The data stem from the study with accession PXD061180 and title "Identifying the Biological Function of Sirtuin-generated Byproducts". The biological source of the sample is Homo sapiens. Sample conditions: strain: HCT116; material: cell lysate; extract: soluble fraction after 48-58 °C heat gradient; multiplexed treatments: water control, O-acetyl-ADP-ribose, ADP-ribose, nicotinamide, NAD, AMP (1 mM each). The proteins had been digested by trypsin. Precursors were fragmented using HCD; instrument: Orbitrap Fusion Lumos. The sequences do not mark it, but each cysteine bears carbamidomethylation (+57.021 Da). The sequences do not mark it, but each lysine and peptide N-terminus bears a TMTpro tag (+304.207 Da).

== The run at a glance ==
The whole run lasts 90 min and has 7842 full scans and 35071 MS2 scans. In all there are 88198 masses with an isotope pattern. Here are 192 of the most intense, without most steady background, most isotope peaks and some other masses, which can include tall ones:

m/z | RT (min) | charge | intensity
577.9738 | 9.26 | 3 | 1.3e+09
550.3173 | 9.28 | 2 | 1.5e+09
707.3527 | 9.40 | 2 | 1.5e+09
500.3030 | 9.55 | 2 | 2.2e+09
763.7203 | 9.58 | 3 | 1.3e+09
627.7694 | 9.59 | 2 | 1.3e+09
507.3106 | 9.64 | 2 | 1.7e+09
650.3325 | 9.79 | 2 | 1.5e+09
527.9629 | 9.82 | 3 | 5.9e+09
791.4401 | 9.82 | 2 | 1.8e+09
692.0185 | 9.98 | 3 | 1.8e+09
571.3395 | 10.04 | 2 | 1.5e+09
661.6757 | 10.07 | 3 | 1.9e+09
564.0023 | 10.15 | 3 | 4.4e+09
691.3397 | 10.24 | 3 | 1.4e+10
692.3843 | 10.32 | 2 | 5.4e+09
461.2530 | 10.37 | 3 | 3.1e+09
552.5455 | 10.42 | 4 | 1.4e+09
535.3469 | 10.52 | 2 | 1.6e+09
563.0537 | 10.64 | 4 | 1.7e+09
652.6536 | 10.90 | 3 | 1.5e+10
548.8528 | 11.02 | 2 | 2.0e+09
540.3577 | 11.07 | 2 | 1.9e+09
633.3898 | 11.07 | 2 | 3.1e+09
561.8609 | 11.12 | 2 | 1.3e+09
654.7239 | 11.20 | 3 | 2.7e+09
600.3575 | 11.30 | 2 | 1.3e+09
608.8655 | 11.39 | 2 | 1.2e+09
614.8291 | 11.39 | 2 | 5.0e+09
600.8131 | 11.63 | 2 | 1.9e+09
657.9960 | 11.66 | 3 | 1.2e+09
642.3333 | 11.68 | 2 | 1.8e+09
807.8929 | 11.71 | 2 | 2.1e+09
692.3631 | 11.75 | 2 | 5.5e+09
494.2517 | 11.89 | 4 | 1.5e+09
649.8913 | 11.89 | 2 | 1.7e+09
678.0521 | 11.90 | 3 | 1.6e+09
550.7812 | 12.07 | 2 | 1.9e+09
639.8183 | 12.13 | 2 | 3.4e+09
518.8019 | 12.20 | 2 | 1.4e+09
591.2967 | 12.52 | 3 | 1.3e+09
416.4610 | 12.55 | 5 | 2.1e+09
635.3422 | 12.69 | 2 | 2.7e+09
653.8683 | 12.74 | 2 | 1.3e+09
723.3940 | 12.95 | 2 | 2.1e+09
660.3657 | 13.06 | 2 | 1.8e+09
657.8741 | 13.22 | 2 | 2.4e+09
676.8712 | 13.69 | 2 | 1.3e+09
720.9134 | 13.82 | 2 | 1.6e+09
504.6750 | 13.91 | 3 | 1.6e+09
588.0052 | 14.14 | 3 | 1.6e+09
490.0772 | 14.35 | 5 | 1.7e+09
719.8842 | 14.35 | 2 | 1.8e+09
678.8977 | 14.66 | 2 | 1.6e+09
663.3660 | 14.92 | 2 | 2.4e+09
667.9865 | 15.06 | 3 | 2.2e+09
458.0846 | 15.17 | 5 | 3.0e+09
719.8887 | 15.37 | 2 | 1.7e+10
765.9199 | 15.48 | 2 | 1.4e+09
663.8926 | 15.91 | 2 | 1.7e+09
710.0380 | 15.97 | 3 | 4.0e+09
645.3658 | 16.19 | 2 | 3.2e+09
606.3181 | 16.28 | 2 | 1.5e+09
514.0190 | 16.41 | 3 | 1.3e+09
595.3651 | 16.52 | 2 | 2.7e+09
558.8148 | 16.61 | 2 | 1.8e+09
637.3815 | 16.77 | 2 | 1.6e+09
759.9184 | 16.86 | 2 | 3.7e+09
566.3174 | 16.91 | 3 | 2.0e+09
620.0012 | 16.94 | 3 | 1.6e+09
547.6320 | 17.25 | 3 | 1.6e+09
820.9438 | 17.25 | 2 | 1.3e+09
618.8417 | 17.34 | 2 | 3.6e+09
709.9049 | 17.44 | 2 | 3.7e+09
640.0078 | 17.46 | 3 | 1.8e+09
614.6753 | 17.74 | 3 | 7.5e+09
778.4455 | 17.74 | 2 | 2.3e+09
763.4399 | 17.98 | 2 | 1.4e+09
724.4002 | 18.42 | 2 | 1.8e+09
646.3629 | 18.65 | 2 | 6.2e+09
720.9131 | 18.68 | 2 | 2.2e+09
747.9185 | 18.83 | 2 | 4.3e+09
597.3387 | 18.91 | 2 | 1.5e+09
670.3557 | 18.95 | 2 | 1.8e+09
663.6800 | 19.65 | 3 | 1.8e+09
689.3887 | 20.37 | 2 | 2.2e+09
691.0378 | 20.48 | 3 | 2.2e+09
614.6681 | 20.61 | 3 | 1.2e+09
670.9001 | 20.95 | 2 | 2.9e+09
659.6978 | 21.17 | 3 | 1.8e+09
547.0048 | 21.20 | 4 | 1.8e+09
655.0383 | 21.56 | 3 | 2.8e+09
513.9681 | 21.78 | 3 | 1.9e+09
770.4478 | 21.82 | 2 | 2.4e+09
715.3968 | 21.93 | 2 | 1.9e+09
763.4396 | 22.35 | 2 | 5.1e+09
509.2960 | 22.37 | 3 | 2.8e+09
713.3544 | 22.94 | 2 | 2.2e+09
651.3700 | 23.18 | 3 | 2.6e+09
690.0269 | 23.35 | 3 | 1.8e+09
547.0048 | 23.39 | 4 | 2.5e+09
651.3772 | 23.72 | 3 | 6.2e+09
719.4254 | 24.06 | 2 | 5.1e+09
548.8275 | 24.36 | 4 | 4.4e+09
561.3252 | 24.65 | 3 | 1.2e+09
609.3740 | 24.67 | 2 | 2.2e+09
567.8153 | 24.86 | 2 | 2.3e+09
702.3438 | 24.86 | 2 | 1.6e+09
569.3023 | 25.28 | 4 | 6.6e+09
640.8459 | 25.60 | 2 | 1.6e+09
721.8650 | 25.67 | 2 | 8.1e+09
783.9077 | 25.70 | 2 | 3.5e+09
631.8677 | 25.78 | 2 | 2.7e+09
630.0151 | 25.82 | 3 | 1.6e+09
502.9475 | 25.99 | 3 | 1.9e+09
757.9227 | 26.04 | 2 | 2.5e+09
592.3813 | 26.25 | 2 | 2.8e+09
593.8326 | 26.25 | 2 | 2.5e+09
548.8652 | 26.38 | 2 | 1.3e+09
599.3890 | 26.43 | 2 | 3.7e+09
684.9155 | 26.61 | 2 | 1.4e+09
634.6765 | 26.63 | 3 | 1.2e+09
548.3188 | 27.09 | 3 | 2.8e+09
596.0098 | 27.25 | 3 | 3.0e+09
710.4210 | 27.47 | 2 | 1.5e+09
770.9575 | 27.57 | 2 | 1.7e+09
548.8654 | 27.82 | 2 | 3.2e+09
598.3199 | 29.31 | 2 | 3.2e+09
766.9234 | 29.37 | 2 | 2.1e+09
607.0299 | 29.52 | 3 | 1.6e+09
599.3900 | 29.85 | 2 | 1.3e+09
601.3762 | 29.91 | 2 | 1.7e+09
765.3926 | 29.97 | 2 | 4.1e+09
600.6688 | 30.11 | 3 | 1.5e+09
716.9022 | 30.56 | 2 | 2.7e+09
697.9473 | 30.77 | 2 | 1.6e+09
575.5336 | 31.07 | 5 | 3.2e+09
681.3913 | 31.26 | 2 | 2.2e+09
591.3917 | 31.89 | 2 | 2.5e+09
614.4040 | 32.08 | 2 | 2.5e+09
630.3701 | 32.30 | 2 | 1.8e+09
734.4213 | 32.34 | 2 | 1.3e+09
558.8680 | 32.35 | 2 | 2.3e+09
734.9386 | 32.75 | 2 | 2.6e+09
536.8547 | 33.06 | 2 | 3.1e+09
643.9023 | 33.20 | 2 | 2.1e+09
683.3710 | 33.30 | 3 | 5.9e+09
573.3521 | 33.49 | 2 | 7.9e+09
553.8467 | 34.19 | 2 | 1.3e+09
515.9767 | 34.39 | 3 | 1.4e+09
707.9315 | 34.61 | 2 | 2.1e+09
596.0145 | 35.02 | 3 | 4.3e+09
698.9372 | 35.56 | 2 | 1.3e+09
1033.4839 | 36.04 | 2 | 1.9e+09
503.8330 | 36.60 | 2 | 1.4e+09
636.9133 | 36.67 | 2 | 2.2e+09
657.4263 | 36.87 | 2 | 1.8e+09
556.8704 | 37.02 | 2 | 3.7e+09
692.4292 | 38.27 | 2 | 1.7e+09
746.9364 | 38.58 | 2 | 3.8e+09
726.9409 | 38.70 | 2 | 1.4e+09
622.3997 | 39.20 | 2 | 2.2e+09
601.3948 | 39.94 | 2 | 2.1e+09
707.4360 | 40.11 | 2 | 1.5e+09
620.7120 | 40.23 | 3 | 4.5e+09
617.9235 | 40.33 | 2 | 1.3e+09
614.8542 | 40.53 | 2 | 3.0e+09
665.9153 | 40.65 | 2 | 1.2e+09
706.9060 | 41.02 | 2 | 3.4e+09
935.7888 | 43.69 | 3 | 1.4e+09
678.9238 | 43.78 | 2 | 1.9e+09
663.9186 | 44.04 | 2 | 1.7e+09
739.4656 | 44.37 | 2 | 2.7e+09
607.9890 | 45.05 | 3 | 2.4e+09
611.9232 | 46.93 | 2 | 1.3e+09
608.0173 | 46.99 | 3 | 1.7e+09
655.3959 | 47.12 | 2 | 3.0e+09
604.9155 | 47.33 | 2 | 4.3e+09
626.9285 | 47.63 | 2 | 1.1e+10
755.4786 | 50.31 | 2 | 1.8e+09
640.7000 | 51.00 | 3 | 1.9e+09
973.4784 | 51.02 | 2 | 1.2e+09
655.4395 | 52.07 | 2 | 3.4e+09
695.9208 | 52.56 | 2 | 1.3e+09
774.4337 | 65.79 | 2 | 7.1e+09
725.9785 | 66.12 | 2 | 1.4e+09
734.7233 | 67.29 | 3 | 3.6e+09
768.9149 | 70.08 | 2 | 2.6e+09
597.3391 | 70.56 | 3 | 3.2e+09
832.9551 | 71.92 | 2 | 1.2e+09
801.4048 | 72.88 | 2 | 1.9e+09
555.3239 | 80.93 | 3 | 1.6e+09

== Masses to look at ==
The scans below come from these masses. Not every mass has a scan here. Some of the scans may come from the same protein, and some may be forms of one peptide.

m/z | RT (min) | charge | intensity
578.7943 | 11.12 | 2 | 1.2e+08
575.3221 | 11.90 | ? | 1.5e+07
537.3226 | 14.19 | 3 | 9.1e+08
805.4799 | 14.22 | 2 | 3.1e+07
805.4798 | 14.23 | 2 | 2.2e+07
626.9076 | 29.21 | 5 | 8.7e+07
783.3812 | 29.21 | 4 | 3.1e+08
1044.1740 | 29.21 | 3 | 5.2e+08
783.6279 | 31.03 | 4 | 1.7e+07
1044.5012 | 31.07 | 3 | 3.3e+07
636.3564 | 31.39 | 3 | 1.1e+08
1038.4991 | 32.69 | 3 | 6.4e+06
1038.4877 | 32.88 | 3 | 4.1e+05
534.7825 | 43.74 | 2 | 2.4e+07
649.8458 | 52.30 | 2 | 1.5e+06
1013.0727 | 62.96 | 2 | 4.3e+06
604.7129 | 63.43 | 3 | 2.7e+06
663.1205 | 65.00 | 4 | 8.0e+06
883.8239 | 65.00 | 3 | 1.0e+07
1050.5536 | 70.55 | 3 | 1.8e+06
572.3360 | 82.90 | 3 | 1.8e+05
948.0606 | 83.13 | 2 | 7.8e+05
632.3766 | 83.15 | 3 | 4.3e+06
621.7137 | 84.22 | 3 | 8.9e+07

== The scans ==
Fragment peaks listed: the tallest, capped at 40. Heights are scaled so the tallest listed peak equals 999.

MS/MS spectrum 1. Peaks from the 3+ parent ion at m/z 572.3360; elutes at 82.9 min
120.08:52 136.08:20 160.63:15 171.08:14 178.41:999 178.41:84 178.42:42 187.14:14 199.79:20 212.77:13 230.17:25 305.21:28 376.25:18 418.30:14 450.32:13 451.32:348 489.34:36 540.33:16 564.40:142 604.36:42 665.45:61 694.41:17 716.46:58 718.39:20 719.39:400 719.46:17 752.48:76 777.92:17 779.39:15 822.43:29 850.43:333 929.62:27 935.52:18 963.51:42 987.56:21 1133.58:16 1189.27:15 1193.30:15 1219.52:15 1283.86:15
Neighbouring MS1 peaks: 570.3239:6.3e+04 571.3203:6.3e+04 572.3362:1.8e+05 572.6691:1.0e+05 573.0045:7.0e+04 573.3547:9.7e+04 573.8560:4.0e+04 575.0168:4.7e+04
Fragment annotation: 451.32 y1 +K, 564.40 y2 +L, 665.45 y3 +T, 752.48 y4 +S, 376.25 b1 +A, 489.34 b2 +L, 604.36 b3 +D, 719.39 b4 +D, 850.43 b5 +M, 963.51 b6 +I, 1133.58 b8-H2O, 822.43 a5, 935.52 a6, 305.21 tag ion
Interpretation: ALDDMISTLK
Confidence in the match: very high
Could also be: none
From: T-complex protein 1 subunit gamma (CCT3, P49368)

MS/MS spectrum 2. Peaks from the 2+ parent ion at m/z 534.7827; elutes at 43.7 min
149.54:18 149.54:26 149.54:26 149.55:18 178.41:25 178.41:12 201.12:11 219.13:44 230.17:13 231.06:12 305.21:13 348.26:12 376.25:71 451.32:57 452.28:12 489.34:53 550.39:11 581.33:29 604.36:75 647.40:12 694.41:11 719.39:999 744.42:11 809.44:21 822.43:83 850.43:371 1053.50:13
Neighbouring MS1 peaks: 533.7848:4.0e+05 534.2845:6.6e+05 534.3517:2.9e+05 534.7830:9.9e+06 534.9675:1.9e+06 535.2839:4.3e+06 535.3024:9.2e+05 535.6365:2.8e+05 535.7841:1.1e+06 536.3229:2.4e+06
Compared with scan 1, the neutral mass is about 646.44 Da lighter. Shared peaks include that scan's b1, b2, b3, b4 and b5.
Fragment annotation: 219.13 y2 +IS, 376.25 b1 +A, 489.34 b2 +L, 604.36 b3 +D, 719.39 b4 +D, 850.43 b5 +M, 201.12 y2-H2O, 348.26 a1, 822.43 a5, 231.06 DD internal, 305.21 tag ion
Interpretation: ALDDMIS
Confidence in the match: very high
Could also be: none
From: T-complex protein 1 subunit gamma (CCT3, P49368)

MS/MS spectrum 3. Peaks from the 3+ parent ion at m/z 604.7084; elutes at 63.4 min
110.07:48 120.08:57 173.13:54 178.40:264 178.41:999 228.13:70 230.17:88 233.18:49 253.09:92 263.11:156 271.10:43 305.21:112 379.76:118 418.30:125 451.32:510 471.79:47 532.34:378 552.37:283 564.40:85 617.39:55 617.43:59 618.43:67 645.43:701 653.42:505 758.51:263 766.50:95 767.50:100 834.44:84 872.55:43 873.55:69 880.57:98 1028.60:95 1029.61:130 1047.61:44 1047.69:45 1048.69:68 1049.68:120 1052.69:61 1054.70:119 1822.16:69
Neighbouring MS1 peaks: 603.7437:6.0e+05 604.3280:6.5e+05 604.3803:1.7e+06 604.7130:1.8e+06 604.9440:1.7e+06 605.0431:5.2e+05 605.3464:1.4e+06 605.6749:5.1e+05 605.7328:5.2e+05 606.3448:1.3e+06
Fragment annotation: 451.32 y1 +K, 552.37 y2 +T, 653.42 y3 +T, 766.50 y4 +I, 418.30 b1 +L, 532.34 b2 +N, 645.43 b3 +I, 758.51 b4 +I, 872.55 b5 +N, 1028.60 b7-H2O, 617.43 a3, 228.13 NI internal, 305.21 tag ion
Interpretation: LNIINSSITTK
Confidence in the match: very high
Could also be: none
From: T-complex protein 1 subunit gamma (CCT3, P49368)

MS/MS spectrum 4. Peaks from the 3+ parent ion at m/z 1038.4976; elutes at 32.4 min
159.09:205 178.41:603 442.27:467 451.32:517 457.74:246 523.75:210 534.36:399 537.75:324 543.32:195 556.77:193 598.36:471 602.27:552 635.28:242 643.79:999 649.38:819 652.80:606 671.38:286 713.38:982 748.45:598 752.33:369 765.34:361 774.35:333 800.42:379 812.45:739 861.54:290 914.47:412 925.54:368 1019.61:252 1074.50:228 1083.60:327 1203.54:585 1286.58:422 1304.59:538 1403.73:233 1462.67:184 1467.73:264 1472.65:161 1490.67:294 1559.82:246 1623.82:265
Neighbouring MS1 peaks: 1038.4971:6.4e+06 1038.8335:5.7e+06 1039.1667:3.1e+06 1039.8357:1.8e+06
Fragment annotation: 451.32 y1 +K, 598.36 y2 +M(ox), 713.38 y3 +D, 812.45 y4 +V, 925.54 y5 +L, 1083.60 y7 +GT, 1467.73 y11, 1623.82 y13 +GV, 442.27 b1 +H, 543.32 b2 +T, 671.38 b3 +Q, 800.42 b4 +E, 914.47 b5 +N, 457.74 b5²⁺, 1074.50 b6 +C, 537.75 b6²⁺, 1203.54 b7 +E, 602.27 b7²⁺, 1304.59 b8 +T, 652.80 b8²⁺, 1490.67 b9 +W, 774.35 b10²⁺ +G, 534.36 y2-CH4SO, 649.38 y3-CH4SO, 748.45 y4-CH4SO, 861.54 y5-CH4SO, 1019.61 y7-CH4SO, 1403.73 y11-CH4SO, 1559.82 y13-CH4SO, 1286.58 b8-H2O, 643.79 b8-H2O²⁺, 1472.65 b9-H2O, 765.34 b10-H2O²⁺, 1462.67 a9, 159.09 W immonium
Interpretation: HTQENCETWGVN(-nh3)GETGTLVDM(ox)K
Confidence in the match: moderate
Could also be: none
From: T-complex protein 1 subunit gamma (CCT3, P49368), if the peptide is right

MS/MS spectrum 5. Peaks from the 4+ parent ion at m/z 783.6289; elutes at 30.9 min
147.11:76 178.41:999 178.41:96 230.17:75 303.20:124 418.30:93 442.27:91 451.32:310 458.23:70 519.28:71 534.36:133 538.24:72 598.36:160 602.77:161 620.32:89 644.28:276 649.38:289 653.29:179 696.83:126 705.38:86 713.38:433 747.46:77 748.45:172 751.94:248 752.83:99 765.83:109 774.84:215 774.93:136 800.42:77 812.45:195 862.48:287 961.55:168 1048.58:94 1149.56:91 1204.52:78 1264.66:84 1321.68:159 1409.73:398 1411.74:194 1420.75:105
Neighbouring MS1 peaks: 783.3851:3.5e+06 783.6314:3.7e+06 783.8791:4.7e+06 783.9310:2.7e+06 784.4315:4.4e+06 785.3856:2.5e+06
Fragment annotation: 451.32 y1 +K, 598.36 y2 +M(ox), 713.38 y3 +D, 812.45 y4 +V, 442.27 b1 +H, 800.42 b4 +TQE, 458.23 b5²⁺ +N(deam), 538.24 b6²⁺ +C, 1204.52 b7 +E, 602.77 b7²⁺, 653.29 b8²⁺ +T, 774.84 b10²⁺ +WG, 534.36 y2-CH4SO, 649.38 y3-CH4SO, 748.45 y4-CH4SO, 644.28 b8-H2O²⁺, 765.83 b10-H2O²⁺
Interpretation: HTQEN(deam)CETWGVNGETGTLVDM(ox)K
Confidence in the match: high
Could also be: none
From: T-complex protein 1 subunit gamma (CCT3, P49368)

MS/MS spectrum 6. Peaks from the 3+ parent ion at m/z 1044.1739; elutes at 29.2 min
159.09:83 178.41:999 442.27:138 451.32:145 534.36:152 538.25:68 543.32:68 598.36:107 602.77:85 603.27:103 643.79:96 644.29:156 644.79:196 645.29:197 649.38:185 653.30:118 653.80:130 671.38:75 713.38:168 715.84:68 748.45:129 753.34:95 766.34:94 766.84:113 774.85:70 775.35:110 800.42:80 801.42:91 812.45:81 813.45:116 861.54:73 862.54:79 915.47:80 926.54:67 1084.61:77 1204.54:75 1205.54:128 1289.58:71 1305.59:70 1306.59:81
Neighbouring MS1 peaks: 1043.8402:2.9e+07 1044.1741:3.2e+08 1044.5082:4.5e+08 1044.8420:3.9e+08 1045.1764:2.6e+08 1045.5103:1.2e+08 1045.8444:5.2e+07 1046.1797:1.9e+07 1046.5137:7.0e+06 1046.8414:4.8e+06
Compared with scan 5, the neutral mass is about 0.99 Da lighter. The peaks in common include that scan's b1, b4, y1, y2, y3 and y4.
Fragment annotation: 451.32 y1 +K, 598.36 y2 +M(ox), 713.38 y3 +D, 812.45 y4 +V, 442.27 b1 +H, 543.32 b2 +T, 671.38 b3 +Q, 800.42 b4 +E, 534.36 y2-CH4SO, 649.38 y3-CH4SO, 748.45 y4-CH4SO, 861.54 y5-CH4SO, 643.79 b8-H2O²⁺, 159.09 W immonium, 862.54 y5-CH4SO iso1
Interpretation: HTQENCETWGVNGETGTLVDM(ox)K
Confidence in the match: high
Could also be: none
From: T-complex protein 1 subunit gamma (CCT3, P49368)

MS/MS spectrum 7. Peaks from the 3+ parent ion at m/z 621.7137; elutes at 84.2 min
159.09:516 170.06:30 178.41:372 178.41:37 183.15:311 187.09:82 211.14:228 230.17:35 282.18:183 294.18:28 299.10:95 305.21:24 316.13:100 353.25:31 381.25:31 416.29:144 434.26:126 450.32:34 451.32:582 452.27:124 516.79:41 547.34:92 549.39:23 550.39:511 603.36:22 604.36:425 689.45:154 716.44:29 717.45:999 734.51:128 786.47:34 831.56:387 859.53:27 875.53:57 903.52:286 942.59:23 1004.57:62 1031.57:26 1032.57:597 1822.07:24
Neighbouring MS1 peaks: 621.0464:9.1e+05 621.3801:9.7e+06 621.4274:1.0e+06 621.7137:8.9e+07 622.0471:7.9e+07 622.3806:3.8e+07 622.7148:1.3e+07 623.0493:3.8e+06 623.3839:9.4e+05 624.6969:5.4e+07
Fragment annotation: 451.32 y1 +K, 550.39 y2 +V, 734.51 y4 +LA, 831.56 y5 +P, 416.29 y5²⁺, 434.26 b1 +E, 547.34 b2 +L, 604.36 b3 +G, 717.45 b4 +I, 903.52 b5 +W, 1032.57 b6 +E, 942.59 y6-H2O, 689.45 a4, 875.53 a5, 1004.57 a6, 183.15 PL-CO internal, 211.14 PL internal, 282.18 PLA internal, 316.13 WE internal, 381.25 PLAV internal, 159.09 W immonium, 305.21 tag ion
Interpretation: ELGIWEPLAVK
Confidence in the match: very high
Could also be: none
From: T-complex protein 1 subunit gamma (CCT3, P49368)

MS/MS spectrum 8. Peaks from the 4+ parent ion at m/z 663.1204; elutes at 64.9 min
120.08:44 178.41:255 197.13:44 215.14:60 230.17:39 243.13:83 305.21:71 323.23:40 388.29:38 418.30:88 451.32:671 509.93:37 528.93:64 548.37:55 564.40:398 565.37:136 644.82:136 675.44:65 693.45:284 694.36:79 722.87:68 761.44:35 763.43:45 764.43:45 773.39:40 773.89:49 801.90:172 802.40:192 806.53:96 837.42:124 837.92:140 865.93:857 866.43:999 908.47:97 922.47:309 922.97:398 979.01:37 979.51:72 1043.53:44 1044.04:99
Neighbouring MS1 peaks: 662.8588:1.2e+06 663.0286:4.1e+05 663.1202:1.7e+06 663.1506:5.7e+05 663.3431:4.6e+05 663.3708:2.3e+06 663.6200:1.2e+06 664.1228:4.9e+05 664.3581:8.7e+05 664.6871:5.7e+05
Fragment annotation: 451.32 y1 +K, 564.40 y2 +I, 693.45 y3 +E, 806.53 y4 +L, 644.82 b8²⁺, 694.36 b9²⁺ +V, 722.87 b10²⁺ +G, 773.39 b11²⁺ +T, 801.90 b12²⁺ +G, 837.42 b13²⁺ +A, 865.93 b14²⁺ +G, 922.47 b15²⁺ +L, 979.01 b16²⁺ +L, 1043.53 b17²⁺ +E, 675.44 y3-H2O, 215.14 EL-CO internal, 243.13 EL internal, 305.21 tag ion, 773.89 b11²⁺ iso1, 802.40 b12²⁺ iso1, 837.92 b13²⁺ iso1, 866.43 b14²⁺ iso1, 922.97 b15²⁺ iso1, 979.51 b16²⁺ iso1, 1044.04 b17²⁺ iso1
Interpretation: PEELREDDVGTGAGLLEIK
Confidence in the match: very high
Could also be: none
From: T-complex protein 1 subunit gamma (CCT3, P49368)

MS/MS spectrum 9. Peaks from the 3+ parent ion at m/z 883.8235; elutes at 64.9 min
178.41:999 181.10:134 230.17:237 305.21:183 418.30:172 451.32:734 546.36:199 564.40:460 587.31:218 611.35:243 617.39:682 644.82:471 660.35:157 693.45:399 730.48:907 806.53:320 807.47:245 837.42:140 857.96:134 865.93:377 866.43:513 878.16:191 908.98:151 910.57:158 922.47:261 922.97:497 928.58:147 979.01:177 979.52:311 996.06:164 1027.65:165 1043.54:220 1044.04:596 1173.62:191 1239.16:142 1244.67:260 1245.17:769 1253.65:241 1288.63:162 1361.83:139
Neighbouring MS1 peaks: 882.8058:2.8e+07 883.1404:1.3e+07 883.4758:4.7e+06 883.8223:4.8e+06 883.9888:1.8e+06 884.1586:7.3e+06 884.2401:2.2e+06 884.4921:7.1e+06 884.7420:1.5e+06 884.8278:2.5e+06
Same neutral mass as scan 8, in a different charge state and at about the same time. Shared peaks include that scan's b14²⁺, b15²⁺, b16²⁺, b17²⁺, y1, y2, y3 and y4.
Fragment annotation: 451.32 y1 +K, 564.40 y2 +I, 693.45 y3 +E, 806.53 y4 +L, 1361.83 y11, 660.35 b3 +PEE, 1173.62 b7, 587.31 b7²⁺, 1288.63 b8 +D, 644.82 b8²⁺, 837.42 b13²⁺, 865.93 b14²⁺ +G, 922.47 b15²⁺ +L, 979.01 b16²⁺ +L, 1043.54 b17²⁺ +E, 878.16 precursor-NH3³⁺, 305.21 tag ion, 866.43 b14²⁺ iso1, 922.97 b15²⁺ iso1, 979.52 b16²⁺ iso1
Interpretation: PEELREDDVGTGAGLLEIK
Confidence in the match: very high
Could also be: none
From: T-complex protein 1 subunit gamma (CCT3, P49368)

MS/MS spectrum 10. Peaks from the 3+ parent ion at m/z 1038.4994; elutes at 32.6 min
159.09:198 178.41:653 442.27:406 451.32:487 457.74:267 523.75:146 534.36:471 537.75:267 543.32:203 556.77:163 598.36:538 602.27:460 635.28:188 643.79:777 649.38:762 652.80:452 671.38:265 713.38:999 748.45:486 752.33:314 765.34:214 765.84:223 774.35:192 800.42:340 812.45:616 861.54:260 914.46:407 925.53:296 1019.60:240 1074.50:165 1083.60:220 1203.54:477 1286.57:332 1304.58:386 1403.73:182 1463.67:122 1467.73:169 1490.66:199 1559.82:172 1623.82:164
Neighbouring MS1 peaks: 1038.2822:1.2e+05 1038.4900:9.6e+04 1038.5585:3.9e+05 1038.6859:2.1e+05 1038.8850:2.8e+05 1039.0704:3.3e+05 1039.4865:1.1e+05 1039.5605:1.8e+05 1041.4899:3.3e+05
Against scan 6, this peptide measures about 17.02 Da lighter. Shared peaks include that scan's b1, b2, b3, b4, y1, y2, y3 and y4.
Fragment annotation: 451.32 y1 +K, 598.36 y2 +M(ox), 713.38 y3 +D, 812.45 y4 +V, 925.53 y5 +L, 1083.60 y7 +GT, 1467.73 y11, 1623.82 y13 +GV, 442.27 b1 +H, 543.32 b2 +T, 671.38 b3 +Q, 800.42 b4 +E, 914.46 b5 +N, 457.74 b5²⁺, 1074.50 b6 +C, 537.75 b6²⁺, 1203.54 b7 +E, 602.27 b7²⁺, 1304.58 b8 +T, 652.80 b8²⁺, 1490.66 b9 +W, 774.35 b10²⁺ +G, 534.36 y2-CH4SO, 649.38 y3-CH4SO, 748.45 y4-CH4SO, 861.54 y5-CH4SO, 1019.60 y7-CH4SO, 1403.73 y11-CH4SO, 1559.82 y13-CH4SO, 1286.57 b8-H2O, 643.79 b8-H2O²⁺, 765.34 b10-H2O²⁺, 159.09 W immonium, 765.84 b10-H2O²⁺ iso1
Interpretation: HTQENCETWGVN(-nh3)GETGTLVDM(ox)K
Confidence in the match: moderate
Could also be: none
From: T-complex protein 1 subunit gamma (CCT3, P49368), if the peptide is right

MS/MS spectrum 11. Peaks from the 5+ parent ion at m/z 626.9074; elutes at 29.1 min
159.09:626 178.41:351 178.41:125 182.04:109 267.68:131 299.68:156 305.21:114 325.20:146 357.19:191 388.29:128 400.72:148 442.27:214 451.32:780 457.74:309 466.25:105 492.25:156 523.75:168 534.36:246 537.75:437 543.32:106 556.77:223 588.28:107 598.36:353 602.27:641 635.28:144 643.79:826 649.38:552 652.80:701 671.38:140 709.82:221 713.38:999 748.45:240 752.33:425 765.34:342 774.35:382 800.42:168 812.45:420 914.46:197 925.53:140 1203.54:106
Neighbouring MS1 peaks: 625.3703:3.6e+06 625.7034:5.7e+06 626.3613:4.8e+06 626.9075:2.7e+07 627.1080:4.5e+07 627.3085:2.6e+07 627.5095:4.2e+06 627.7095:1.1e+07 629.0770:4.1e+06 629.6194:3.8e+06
The same neutral mass as scan 6, in a different charge state and at about the same time. The peaks in common include that scan's b1, b2, b3, b4, y1, y2, y3 and y4.
Fragment annotation: 451.32 y1 +K, 598.36 y2 +M(ox), 299.68 y2²⁺, 713.38 y3 +D, 357.19 y3²⁺, 812.45 y4 +V, 925.53 y5 +L, 442.27 b1 +H, 543.32 b2 +T, 671.38 b3 +Q, 800.42 b4 +E, 400.72 b4²⁺, 914.46 b5 +N, 457.74 b5²⁺, 537.75 b6²⁺ +C, 1203.54 b7 +E, 602.27 b7²⁺, 652.80 b8²⁺ +T, 774.35 b10²⁺ +WG, 534.36 y2-CH4SO, 267.68 y2-CH4SO²⁺, 649.38 y3-CH4SO, 325.20 y3-CH4SO²⁺, 748.45 y4-CH4SO, 643.79 b8-H2O²⁺, 765.34 b10-H2O²⁺, 159.09 W immonium, 305.21 tag ion
Interpretation: HTQENCETWGVNGETGTLVDM(ox)K
Confidence in the match: very high
Could also be: none
From: T-complex protein 1 subunit gamma (CCT3, P49368)

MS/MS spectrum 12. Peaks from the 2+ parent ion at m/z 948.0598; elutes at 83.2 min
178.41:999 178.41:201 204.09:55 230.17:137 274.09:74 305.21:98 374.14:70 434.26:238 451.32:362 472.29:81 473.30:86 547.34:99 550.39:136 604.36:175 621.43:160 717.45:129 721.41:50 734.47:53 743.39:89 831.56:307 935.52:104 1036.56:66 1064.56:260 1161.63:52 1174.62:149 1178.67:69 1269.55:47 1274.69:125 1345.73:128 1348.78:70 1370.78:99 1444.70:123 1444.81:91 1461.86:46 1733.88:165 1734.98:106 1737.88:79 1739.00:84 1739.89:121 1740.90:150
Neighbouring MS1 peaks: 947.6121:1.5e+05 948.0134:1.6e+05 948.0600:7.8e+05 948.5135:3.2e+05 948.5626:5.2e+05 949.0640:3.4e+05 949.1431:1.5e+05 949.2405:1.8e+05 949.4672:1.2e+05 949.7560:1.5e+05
Compared with scan 7, the neutral mass is about 31.99 Da heavier. Recurring here: that scan's b1, b2, b3, b4, y1, y2 and y5. Shifted by that mass: that scan's b5 to 935.52, b6 to 1064.56.
Fragment annotation: 451.32 y1 +K, 550.39 y2 +V, 621.43 y3 +A, 831.56 y5 +PL, 1178.67 y7 +W(diox)E, 1348.78 y9 +GI, 1461.86 y10 +L, 434.26 b1 +E, 547.34 b2 +L, 604.36 b3 +G, 717.45 b4 +I, 935.52 b5 +W(diox), 1064.56 b6 +E, 1274.69 b8 +PL, 1345.73 b9 +A, 1444.81 b10 +V, 472.29 y6-NH3²⁺, 1036.56 a6, 305.21 tag ion
Interpretation: ELGIW(diox)EPLAVK
Confidence in the match: high
Could also be: none
From: T-complex protein 1 subunit gamma (CCT3, P49368)

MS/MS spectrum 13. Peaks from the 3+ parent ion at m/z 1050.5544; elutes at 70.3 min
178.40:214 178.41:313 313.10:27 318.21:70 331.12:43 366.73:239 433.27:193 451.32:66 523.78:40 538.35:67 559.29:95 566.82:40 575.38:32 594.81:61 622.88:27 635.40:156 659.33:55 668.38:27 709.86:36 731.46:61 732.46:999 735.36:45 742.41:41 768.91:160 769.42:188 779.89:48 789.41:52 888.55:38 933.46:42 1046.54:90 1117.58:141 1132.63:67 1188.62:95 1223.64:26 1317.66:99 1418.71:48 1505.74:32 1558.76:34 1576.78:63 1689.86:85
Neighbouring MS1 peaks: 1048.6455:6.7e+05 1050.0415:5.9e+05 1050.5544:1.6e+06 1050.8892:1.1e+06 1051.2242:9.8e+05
Fragment annotation: 451.32 y1 +K, 538.35 y2 +S, 635.40 y3 +P, 318.21 y3²⁺, 732.46 y4 +P, 366.73 y4²⁺, 888.55 y6 +GV, 433.27 b1 +Q, 789.41 b5, 933.46 b7 +SG, 1046.54 b8 +L, 1117.58 b9 +A, 1188.62 b10 +A, 1317.66 b11 +E, 1418.71 b12 +T, 1505.74 b13 +S, 1576.78 b14 +A, 1689.86 b15 +I, 1558.76 b14-H2O, 331.12 SQD internal
Interpretation: QPSGDSGLAAETSAISQDLEGVPPSK
Confidence in the match: very high
Could also be: none
From: B-cell CLL/lymphoma 7 protein family member A (BCL7A, Q4VC05)

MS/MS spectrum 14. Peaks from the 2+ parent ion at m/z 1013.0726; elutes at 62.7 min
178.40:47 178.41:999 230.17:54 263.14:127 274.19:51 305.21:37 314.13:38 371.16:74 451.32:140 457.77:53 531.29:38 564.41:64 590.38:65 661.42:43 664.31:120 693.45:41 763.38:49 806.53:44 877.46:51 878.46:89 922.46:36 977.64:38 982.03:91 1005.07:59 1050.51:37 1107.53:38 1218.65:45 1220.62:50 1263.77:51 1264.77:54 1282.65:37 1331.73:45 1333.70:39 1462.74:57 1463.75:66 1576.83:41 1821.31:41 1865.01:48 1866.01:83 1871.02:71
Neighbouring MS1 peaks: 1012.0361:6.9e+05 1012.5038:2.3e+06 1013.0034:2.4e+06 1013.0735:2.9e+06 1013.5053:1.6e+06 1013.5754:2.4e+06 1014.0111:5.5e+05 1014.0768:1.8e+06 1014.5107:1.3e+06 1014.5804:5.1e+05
Relative to scan 9, this peptide measures about 624.32 Da lighter. The peaks in common include scan 9's y1, y2, y3 and y4. Shifted by that mass: scan 9's b8 to 664.31 (b3 here).
Fragment annotation: 451.32 y1 +K, 564.41 y2 +I, 693.45 y3 +E, 806.53 y4 +L, 664.31 b3 +EDD, 763.38 b4 +V, 305.21 tag ion
Interpretation: EDDVGTGAGLLEIK
Confidence in the match: high
Could also be: none
From: T-complex protein 1 subunit gamma (CCT3, P49368)

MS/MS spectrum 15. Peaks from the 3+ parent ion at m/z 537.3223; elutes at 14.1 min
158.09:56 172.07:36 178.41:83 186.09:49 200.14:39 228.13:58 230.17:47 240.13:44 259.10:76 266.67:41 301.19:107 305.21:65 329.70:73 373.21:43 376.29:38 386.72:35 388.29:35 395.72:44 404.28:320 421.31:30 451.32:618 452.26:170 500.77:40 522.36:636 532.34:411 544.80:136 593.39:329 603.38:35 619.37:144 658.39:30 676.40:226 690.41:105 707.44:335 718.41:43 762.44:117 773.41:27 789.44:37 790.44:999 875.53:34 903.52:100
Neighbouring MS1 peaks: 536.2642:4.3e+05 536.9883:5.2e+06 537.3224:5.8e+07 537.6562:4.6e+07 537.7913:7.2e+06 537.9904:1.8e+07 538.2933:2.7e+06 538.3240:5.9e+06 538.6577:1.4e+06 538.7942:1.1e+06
Fragment annotation: 451.32 y1 +K, 522.36 y2 +A, 593.39 y3 +A, 707.44 y4 +N, 404.28 b1 +V, 532.34 b2 +Q, 619.37 b3 +S, 676.40 b4 +G, 790.44 b5 +N, 903.52 b6 +I, 690.41 y4-NH3, 658.39 b4-H2O, 773.41 b5-NH3, 376.29 a1, 762.44 a5, 875.53 a6, 158.09 NA-CO internal, 172.07 GN internal, 186.09 NA internal, 200.14 NI-CO internal, 228.13 NI internal, 259.10 SGN internal, 305.21 tag ion
Interpretation: VQSGNINAAK
Confidence in the match: very high
Could also be: none
From: T-complex protein 1 subunit gamma (CCT3, P49368)

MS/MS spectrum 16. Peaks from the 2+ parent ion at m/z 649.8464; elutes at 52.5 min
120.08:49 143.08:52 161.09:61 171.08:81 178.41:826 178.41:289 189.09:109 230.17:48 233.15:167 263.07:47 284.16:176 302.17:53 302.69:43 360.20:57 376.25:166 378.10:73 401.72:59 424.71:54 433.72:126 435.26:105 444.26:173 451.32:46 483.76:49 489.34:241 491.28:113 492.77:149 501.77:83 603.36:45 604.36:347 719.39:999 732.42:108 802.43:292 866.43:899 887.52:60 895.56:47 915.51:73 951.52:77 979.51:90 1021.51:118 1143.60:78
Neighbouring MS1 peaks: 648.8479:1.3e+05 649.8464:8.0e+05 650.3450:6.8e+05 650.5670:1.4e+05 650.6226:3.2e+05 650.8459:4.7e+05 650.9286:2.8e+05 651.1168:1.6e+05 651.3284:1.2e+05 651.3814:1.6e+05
Against scan 2, this peptide measures about 230.13 Da heavier. Recurring here: scan 2's b1, b2, b3 and b4.
Fragment annotation: 233.15 y2 +TL, 376.25 b1 +A, 489.34 b2 +L, 604.36 b3 +D, 719.39 b4 +D, 866.43 b5 +M(ox), 979.51 b6 +I, 302.17 y3-H2O, 802.43 b5-CH4SO, 915.51 b6-CH4SO, 951.52 a6, 161.09 ST-CO internal, 171.08 ST-H2O internal, 189.09 ST internal, 263.07 DM(ox) internal, 378.10 DDM(ox) internal
Interpretation: ALDDM(ox)ISTL
Confidence in the match: very high
Could also be: none
From: T-complex protein 1 subunit gamma (CCT3, P49368)

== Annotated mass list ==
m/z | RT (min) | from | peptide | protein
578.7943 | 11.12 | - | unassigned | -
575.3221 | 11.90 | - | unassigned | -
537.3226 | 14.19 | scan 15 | VQSGNINAAK | CCT3
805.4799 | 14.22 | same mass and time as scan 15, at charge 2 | VQSGNINAAK | CCT3
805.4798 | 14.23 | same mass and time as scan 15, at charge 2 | VQSGNINAAK | CCT3
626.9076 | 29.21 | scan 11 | HTQENCETWGVNGETGTLVDM(ox)K | CCT3
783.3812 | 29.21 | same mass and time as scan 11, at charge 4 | HTQENCETWGVNGETGTLVDM(ox)K | CCT3
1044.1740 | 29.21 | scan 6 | HTQENCETWGVNGETGTLVDM(ox)K | CCT3
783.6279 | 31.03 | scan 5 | HTQEN(deam)CETWGVNGETGTLVDM(ox)K | CCT3
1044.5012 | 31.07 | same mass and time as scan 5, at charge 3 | HTQEN(deam)CETWGVNGETGTLVDM(ox)K | CCT3
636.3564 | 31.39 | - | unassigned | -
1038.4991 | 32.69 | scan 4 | HTQENCETWGVN(-nh3)GETGTLVDM(ox)K (uncertain) | CCT3, if the peptide is right
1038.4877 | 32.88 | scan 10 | HTQENCETWGVN(-nh3)GETGTLVDM(ox)K (uncertain) | CCT3, if the peptide is right
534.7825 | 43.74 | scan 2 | ALDDMIS | CCT3
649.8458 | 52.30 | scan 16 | ALDDM(ox)ISTL | CCT3
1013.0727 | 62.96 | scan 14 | EDDVGTGAGLLEIK | CCT3
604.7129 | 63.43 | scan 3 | LNIINSSITTK | CCT3
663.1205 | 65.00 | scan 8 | PEELREDDVGTGAGLLEIK | CCT3
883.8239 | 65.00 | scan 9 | PEELREDDVGTGAGLLEIK | CCT3
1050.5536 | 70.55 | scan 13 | QPSGDSGLAAETSAISQDLEGVPPSK | BCL7A
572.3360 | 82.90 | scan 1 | ALDDMISTLK | CCT3
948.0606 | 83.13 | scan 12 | ELGIW(diox)EPLAVK | CCT3
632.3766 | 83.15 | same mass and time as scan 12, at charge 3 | ELGIW(diox)EPLAVK | CCT3
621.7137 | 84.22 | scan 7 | ELGIWEPLAVK | CCT3

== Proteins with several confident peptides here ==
- Scans 1, 2, 3, 5, 6, 7, 8, 9, 11, 12, 14, 15 and 16: 9 peptides of T-complex protein 1 subunit gamma (CCT3, P49368). These scans cover residues 22-31, 129-138, 153-163, 335-353 and 470-502 of its 545 residues. Scans 4 and 10 may belong here too.